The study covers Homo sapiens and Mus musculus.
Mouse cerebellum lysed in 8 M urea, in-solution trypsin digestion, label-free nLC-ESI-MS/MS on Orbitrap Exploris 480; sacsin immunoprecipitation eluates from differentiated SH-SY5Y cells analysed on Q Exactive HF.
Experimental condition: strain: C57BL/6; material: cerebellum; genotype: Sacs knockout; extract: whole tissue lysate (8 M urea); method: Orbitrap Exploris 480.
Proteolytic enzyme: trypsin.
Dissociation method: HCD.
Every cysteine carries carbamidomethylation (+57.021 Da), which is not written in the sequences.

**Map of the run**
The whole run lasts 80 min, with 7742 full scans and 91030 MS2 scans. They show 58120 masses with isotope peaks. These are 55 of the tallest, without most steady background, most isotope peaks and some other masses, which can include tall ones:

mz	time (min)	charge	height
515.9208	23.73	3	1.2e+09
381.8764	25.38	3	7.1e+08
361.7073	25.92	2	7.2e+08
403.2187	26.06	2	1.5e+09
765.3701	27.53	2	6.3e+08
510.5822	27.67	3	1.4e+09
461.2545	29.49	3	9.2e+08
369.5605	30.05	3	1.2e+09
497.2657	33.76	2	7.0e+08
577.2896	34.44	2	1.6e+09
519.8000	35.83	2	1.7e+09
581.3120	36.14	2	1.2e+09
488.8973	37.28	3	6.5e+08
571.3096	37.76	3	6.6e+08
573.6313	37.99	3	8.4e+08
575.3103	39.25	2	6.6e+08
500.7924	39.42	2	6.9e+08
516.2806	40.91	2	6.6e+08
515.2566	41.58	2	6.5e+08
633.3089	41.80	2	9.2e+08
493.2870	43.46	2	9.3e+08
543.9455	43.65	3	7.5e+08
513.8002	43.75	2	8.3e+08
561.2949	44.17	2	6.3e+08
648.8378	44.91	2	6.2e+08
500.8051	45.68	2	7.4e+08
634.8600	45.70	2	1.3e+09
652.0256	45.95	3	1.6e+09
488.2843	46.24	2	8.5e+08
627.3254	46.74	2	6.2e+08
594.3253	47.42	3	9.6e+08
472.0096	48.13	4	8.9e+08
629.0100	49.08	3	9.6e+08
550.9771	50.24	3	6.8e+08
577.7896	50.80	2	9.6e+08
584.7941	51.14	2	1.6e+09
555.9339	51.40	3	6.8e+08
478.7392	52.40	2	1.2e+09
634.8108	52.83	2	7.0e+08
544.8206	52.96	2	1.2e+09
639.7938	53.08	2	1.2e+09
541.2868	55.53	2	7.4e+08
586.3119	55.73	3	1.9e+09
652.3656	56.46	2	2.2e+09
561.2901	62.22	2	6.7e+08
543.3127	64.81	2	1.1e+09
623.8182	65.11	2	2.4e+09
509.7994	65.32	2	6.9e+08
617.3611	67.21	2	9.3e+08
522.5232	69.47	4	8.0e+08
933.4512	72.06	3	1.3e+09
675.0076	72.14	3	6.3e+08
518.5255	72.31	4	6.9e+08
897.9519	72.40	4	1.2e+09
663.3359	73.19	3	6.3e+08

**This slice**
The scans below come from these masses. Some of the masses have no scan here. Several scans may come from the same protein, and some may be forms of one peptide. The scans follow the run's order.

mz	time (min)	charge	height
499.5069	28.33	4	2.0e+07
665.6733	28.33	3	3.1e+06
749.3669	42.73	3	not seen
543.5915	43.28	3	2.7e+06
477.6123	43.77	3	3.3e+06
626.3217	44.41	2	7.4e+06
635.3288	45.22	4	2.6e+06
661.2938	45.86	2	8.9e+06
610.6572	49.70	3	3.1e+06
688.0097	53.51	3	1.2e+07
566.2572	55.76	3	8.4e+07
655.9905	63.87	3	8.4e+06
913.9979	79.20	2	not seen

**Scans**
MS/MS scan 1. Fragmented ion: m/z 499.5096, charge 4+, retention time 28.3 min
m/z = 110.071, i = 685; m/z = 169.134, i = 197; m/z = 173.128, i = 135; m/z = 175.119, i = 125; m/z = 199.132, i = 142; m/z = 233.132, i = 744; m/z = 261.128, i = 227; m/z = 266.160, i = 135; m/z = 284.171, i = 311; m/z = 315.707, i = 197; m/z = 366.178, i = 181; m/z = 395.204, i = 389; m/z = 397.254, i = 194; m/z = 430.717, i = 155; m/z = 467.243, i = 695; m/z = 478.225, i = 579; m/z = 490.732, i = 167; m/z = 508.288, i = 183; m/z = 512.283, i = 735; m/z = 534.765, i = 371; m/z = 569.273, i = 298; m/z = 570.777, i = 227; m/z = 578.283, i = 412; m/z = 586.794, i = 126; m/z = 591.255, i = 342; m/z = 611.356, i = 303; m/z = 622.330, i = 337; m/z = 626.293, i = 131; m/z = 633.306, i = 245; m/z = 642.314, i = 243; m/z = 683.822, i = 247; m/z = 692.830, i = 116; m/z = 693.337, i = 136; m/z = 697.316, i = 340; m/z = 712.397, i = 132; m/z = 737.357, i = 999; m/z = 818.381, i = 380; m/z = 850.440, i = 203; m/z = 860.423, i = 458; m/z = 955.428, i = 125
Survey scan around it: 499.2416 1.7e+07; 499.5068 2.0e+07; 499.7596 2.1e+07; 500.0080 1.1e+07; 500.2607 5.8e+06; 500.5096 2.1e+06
Proposed peptide: RMESSINHISQTVDIHK [0.90]
Peaks accounted for:
284.171 → y2 +HK
397.254 → y3 +I
199.132 → y3++
512.283 → y4 +D
611.356 → y5 +V
712.397 → y6 +T
591.255 → b5
818.381 → b7 +IN
955.428 → b8 +H
478.225 → b8++
534.765 → b9++ +I
578.283 → b10++ +S
642.314 → b11++ +Q
692.830 → b12++ +T
266.160 → y2-H2O
569.273 → b10-H2O++
633.306 → b11-H2O++
683.822 → b12-H2O++
366.178 → DIH internal
110.071 → immonium H
693.337 → b12++ M+1

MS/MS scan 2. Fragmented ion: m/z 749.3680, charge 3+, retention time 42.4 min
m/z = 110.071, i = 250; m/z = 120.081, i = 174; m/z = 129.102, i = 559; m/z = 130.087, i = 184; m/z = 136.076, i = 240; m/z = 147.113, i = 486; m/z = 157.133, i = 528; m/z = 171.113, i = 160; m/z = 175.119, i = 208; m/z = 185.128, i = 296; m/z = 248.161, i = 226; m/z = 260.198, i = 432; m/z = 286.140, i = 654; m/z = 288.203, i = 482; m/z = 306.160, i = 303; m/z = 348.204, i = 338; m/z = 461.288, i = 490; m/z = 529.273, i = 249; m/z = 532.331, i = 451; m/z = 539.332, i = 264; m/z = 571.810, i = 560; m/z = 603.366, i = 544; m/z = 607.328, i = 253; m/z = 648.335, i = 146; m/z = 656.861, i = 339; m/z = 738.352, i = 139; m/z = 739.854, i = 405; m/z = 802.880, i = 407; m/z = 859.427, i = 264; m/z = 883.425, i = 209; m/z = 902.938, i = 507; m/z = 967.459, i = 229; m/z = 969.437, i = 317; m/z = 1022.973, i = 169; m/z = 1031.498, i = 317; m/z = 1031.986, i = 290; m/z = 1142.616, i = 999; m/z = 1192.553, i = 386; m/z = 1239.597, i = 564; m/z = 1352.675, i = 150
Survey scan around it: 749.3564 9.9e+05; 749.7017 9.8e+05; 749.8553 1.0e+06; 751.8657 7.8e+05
Proposed peptide: AIEQSIEQEEGLN[+0.9840]RSSADLR [0.25]; or AIEQSIEQ[+0.9840]EEGLNRSSADLR [0.10]
The fragments leave the site open.
Peaks accounted for, taking the likeliest candidate:
175.119 → y1 +R
288.203 → y2 +L
648.335 → y6
738.352 → y13++
802.880 → y14++ +E
859.427 → y15++ +I
902.938 → y16++ +S
1031.498 → y18++ +EQ
185.128 → b2 +AI
1022.973 → y18-NH3++
157.133 → a2
286.140 → GLN[+0.9840] internal

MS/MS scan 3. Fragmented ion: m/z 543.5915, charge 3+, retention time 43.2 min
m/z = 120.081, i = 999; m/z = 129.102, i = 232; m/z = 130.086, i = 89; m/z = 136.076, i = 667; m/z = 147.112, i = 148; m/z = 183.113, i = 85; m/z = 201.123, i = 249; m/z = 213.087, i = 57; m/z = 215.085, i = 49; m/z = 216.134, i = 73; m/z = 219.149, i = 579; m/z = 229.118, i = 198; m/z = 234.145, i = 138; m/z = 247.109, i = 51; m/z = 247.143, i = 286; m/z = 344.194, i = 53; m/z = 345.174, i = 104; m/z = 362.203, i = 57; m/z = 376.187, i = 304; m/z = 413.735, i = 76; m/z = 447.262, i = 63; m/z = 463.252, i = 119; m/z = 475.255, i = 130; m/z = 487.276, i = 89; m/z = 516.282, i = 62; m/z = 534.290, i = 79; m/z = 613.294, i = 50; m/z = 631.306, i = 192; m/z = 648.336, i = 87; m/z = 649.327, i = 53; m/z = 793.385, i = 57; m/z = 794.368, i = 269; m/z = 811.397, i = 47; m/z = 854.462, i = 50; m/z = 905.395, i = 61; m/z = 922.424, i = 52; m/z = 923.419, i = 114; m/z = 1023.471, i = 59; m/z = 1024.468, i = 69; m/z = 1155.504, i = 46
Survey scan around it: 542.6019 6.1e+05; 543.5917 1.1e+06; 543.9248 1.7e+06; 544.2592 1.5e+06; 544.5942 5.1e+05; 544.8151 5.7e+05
Proposed peptide: FVEVMTE[-18.0106]YNATQSK [0.70]; or FVEVMT[-18.0106]EYNATQSK [0.15]
The fragments leave the site open.
Peaks accounted for, taking the likeliest candidate:
147.112 → y1 +K
234.145 → y2 +S
362.203 → y3 +Q
463.252 → y4 +T
534.290 → y5 +A
648.336 → y6 +N
811.397 → y7 +Y
922.424 → y8 +E[-18.0106]
1023.471 → y9 +T
247.143 → b2 +FV
376.187 → b3 +E
475.255 → b4 +V
129.102 → y1-H2O
130.086 → y1-NH3
216.134 → y2-H2O
344.194 → y3-H2O
345.174 → y3-NH3
516.282 → y5-H2O
631.306 → y6-NH3
793.385 → y7-H2O
794.368 → y7-NH3
905.395 → y8-NH3
219.149 → a2
447.262 → a4
201.123 → VE-CO internal
213.087 → TE[-18.0106] internal
229.118 → VE internal
120.081 → immonium F
136.076 → immonium Y
1024.468 → y9 M+1

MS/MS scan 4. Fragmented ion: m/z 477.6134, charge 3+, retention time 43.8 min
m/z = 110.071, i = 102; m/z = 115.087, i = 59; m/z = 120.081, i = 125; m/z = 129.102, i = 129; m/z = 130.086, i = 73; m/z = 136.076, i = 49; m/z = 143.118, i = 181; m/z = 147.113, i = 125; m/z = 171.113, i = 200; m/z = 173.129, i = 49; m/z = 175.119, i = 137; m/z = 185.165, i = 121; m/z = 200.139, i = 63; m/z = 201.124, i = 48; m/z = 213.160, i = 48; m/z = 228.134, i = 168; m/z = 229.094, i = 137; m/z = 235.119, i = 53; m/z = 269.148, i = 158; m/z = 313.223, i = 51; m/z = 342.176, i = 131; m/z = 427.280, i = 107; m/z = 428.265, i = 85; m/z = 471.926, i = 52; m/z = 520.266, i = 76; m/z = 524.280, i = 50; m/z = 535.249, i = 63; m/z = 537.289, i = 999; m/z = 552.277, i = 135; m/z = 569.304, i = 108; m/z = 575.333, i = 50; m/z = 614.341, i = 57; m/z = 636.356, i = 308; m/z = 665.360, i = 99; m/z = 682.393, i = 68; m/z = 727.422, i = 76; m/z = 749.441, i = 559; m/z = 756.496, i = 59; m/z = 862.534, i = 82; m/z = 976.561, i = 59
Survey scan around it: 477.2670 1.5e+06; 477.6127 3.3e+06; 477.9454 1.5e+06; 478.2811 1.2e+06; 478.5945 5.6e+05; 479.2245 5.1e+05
Proposed peptide: LGGINNILVPHQR [0.99]
Peaks accounted for:
175.119 → y1 +R
537.289 → y4 +PHQ
269.148 → y4++
636.356 → y5 +V
749.441 → y6 +L
862.534 → y7 +I
976.561 → y8 +N
171.113 → b2 +LG
228.134 → b3 +G
569.304 → b6 +INN
682.393 → b7 +I
520.266 → y4-NH3
552.277 → b6-NH3
665.360 → b7-NH3
143.118 → a2
200.139 → a3
185.165 → LV-CO internal
213.160 → LV internal
229.094 → NN internal
235.119 → PH internal
342.176 → INN internal
110.071 → immonium H

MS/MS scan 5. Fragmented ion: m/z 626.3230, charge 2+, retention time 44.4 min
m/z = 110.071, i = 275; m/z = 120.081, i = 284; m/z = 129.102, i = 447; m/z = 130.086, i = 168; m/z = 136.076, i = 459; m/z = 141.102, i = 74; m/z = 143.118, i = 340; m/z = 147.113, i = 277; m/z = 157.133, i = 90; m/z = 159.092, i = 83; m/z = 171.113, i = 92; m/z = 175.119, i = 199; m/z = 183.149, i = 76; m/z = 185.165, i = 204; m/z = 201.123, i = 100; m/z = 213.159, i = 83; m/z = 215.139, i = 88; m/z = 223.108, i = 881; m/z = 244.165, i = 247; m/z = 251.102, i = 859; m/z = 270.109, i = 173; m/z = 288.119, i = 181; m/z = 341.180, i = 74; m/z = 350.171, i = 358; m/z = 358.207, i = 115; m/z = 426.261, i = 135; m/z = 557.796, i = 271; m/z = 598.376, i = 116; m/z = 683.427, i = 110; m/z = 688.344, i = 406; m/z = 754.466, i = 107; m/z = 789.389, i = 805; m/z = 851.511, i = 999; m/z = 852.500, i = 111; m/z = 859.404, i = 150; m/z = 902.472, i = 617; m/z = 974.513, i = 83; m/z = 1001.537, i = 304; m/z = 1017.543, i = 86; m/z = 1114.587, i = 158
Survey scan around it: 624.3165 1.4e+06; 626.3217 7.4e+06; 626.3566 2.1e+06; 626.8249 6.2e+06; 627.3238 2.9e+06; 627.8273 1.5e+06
Proposed peptide: SYVITGSWNPK [0.99]
Peaks accounted for:
147.113 → y1 +K
244.165 → y2 +P
358.207 → y3 +N
688.344 → y6 +GSW
789.389 → y7 +T
902.472 → y8 +I
1001.537 → y9 +V
251.102 → b2 +SY
350.171 → b3 +V
129.102 → y1-H2O
130.086 → y1-NH3
341.180 → y3-NH3
223.108 → a2
185.165 → VI-CO internal
213.159 → VI internal
215.139 → IT internal
136.076 → immonium Y
159.092 → immonium W

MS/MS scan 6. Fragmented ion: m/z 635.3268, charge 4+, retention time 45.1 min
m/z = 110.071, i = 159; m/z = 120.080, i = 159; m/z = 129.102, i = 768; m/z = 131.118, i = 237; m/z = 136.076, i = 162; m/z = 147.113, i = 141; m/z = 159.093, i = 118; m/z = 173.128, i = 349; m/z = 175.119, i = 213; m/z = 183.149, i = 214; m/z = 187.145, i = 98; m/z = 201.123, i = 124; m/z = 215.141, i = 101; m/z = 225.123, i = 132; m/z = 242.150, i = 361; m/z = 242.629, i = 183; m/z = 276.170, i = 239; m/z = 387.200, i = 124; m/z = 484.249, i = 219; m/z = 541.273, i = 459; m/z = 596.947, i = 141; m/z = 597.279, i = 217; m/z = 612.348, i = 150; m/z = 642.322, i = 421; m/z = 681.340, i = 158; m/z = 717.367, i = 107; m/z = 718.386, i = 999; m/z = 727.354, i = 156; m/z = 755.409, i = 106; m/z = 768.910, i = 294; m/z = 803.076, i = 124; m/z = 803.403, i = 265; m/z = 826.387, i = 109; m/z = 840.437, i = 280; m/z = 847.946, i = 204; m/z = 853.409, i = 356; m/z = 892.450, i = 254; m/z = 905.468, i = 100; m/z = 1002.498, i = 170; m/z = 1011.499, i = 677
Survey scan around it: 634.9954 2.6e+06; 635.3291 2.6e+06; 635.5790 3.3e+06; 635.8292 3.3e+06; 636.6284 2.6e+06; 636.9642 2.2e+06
Proposed peptide: IQFKPDDGTTPDRIAQITGPPDR [0.99]
Peaks accounted for:
175.119 → y1 +R
387.200 → y3 +PD
484.249 → y4 +P
242.629 → y4++
541.273 → y5 +G
642.322 → y6 +T
755.409 → y7 +I
612.348 → y11++
718.386 → y13++ +PD
768.910 → y14++ +T
847.946 → y16++ +GT
905.468 → y17++ +D
1011.499 → y19++ +PD
717.367 → y20+++ +K
242.150 → b2 +IQ
1002.498 → b9
892.450 → b16++
225.123 → b2-NH3
727.354 → b13-H2O++
187.145 → IT-CO internal
215.141 → IT internal
276.170 → FK internal
120.080 → immonium F

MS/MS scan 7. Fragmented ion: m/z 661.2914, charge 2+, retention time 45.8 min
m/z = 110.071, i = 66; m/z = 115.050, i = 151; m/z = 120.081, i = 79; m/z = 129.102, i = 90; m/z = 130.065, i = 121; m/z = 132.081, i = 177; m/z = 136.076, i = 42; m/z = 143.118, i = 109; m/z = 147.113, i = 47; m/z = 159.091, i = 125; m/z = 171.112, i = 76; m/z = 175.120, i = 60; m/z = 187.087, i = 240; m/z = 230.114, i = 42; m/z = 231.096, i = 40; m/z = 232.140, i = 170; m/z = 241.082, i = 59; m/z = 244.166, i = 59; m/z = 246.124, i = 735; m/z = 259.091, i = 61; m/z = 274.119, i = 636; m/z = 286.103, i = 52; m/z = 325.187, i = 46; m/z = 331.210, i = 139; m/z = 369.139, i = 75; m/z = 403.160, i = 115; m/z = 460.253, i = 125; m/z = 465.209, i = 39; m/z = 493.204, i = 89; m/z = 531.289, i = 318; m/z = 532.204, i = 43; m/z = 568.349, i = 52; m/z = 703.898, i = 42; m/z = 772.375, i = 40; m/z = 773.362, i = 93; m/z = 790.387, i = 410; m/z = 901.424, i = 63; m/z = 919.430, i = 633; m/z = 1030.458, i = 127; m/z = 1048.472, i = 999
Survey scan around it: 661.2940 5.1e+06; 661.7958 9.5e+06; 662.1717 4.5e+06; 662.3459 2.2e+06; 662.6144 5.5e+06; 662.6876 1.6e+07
Proposed peptide: SWEEQMAEVGR [0.90]
Peaks accounted for:
175.120 → y1 +R
232.140 → y2 +G
331.210 → y3 +V
460.253 → y4 +E
531.289 → y5 +A
790.387 → y7 +QM
919.430 → y8 +E
1048.472 → y9 +E
274.119 → b2 +SW
403.160 → b3 +E
532.204 → b4 +E
772.375 → y7-H2O
773.362 → y7-NH3
901.424 → y8-H2O
1030.458 → y9-H2O
246.124 → a2
231.096 → EE-CO internal
241.082 → EE-H2O internal
259.091 → EE internal
159.091 → immonium W

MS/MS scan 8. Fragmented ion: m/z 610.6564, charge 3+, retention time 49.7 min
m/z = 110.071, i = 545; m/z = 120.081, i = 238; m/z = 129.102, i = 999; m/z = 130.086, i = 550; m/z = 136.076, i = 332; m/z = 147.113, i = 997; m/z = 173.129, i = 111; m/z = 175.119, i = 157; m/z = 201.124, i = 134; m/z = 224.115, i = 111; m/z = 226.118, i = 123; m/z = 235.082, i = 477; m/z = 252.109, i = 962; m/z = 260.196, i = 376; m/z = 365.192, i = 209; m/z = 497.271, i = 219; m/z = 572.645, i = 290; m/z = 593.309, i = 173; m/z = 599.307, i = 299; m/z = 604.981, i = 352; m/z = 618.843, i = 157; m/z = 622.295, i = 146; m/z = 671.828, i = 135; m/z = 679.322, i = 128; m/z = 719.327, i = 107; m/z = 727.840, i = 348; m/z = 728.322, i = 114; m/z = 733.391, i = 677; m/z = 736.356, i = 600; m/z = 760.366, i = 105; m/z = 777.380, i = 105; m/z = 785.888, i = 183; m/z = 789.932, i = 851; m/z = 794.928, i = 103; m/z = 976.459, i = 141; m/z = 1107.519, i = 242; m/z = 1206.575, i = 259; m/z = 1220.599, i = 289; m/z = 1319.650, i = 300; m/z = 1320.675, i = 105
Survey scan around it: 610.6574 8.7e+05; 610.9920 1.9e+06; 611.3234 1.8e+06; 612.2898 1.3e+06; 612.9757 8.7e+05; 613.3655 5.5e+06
Proposed peptide: NHLMYAVREEVEVLK [0.99]
Peaks accounted for:
147.113 → y1 +K
260.196 → y2 +L
733.391 → y12++
789.932 → y13++ +L
572.645 → y14+++ +H
252.109 → b2 +NH
365.192 → b3 +L
622.295 → b10++
671.828 → b11++ +V
736.356 → b12++ +E
785.888 → b13++ +V
129.102 → y1-H2O
130.086 → y1-NH3
235.082 → b2-NH3
727.840 → b12-NH3++
777.380 → b13-NH3++
224.115 → a2
604.981 → precursor-NH3+++
110.071 → immonium H
136.076 → immonium Y

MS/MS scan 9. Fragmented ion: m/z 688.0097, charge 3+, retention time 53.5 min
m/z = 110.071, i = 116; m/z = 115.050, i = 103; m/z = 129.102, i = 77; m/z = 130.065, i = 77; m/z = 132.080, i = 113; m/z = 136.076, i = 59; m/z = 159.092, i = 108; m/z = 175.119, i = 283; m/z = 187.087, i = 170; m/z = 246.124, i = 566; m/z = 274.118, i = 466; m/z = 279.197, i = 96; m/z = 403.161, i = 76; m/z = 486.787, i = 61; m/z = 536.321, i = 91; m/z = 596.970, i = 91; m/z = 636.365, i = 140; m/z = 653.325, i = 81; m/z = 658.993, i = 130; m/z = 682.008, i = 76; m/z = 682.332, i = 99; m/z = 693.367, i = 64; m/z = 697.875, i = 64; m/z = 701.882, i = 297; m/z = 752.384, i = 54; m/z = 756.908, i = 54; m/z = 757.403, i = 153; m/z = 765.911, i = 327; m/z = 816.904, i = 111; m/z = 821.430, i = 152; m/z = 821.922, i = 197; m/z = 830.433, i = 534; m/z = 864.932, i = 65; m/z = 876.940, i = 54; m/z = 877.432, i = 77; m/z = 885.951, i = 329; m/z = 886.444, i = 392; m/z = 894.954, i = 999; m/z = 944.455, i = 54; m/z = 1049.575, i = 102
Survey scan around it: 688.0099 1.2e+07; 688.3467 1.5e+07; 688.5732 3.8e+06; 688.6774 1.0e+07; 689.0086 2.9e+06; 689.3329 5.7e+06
Relative to scan 7, the neutral mass is about 740.44 Da heavier. Shared peaks include scan 7's b2, b3 and y1.
Proposed peptide: SWEEQMAEVGRSDLIRR [0.99]
Peaks accounted for:
175.119 → y1 +R
279.197 → y4++ +LIR
486.787 → y8++
536.321 → y9++ +V
636.365 → y11++ +AE
701.882 → y12++ +M
765.911 → y13++ +Q
830.433 → y14++ +E
894.954 → y15++ +E
596.970 → y15+++
274.118 → b2 +SW
403.161 → b3 +E
944.455 → b16++
693.367 → y12-NH3++
756.908 → y13-H2O++
757.403 → y13-NH3++
821.430 → y14-H2O++
821.922 → y14-NH3++
885.951 → y15-H2O++
886.444 → y15-NH3++
246.124 → a2
682.008 → precursor-H2O+++
682.332 → precursor-NH3+++
159.092 → immonium W

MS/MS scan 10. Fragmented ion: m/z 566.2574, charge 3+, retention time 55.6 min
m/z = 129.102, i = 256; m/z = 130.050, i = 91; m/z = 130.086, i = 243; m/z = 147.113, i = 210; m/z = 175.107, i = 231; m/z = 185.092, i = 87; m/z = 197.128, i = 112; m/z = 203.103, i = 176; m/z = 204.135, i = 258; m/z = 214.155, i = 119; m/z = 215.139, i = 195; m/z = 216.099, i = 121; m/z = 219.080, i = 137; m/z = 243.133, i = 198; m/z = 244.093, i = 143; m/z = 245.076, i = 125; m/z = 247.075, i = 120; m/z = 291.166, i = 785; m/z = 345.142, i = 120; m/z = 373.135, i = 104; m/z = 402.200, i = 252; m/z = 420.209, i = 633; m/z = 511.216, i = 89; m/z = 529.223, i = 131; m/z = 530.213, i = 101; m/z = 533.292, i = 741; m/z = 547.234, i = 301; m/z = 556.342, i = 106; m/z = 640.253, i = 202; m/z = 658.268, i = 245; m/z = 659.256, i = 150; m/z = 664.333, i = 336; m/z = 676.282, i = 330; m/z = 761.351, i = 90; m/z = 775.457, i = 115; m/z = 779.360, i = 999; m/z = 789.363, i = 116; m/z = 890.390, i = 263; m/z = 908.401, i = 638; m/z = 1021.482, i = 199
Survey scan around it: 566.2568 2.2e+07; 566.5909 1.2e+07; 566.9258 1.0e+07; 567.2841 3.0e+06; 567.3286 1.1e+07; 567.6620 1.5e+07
Proposed peptide: TTTNEELEDMLESGK [0.99]
Peaks accounted for:
147.113 → y1 +K
204.135 → y2 +G
291.166 → y3 +S
420.209 → y4 +E
533.292 → y5 +L
664.333 → y6 +M
779.360 → y7 +D
908.401 → y8 +E
1021.482 → y9 +L
203.103 → b2 +TT
547.234 → b5 +TNE
676.282 → b6 +E
789.363 → b7 +L
129.102 → y1-H2O
130.086 → y1-NH3
402.200 → y4-H2O
761.351 → y7-H2O
890.390 → y8-H2O
185.092 → b2-H2O
529.223 → b5-H2O
530.213 → b5-NH3
658.268 → b6-H2O
659.256 → b6-NH3
175.107 → a2
215.139 → EL-CO internal
216.099 → TN internal
219.080 → DM-CO internal
243.133 → EL internal
244.093 → NE internal
245.076 → ED internal
247.075 → DM internal
345.142 → TNE internal
373.135 → NEE internal

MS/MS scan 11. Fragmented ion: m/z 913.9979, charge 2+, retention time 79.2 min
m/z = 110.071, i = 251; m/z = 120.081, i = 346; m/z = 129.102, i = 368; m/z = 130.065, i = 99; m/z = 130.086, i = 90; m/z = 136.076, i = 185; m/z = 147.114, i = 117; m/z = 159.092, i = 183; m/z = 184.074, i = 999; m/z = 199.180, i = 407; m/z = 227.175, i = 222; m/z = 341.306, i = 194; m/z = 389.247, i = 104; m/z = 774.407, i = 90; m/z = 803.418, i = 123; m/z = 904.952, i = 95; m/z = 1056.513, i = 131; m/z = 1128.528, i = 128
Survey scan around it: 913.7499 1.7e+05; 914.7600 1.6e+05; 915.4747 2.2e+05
Proposed peptide: unknown

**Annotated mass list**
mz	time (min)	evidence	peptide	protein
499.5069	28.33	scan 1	RMESSINHISQTVDIHK	Abi1 (or a close relative)
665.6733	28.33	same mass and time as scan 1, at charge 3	RMESSINHISQTVDIHK	Abi1 (or a close relative)
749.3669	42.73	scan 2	AIEQSIEQEEGLN[+0.9840]RSSADLR (only a guess)	Stx1b, if the peptide is right
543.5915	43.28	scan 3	FVEVMTE[-18.0106]YNATQSK (site uncertain)	Stx1b
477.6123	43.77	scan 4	LGGINNILVPHQR	Ago3 (or a close relative)
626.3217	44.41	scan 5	SYVITGSWNPK	Rabgap1
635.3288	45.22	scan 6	IQFKPDDGTTPDRIAQITGPPDR	Fubp1
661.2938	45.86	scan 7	SWEEQMAEVGR	Tfam
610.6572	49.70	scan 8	NHLMYAVREEVEVLK	Tsc22d3
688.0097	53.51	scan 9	SWEEQMAEVGRSDLIRR	Tfam
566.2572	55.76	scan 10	TTTNEELEDMLESGK	Stx1b
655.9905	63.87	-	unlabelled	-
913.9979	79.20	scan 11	unlabelled	-

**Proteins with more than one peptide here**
- Scans 3 and 10: 2 peptides of Syntaxin-1B (Stx1b, P61264). These scans cover residues 126-139 and 158-172 of its 288 residues. Scan 2 may belong here too.
- Scans 7 and 9: 2 peptides of Transcription factor A, mitochondrial (Tfam, P40630). These scans cover residues 216-232 of its 243 residues.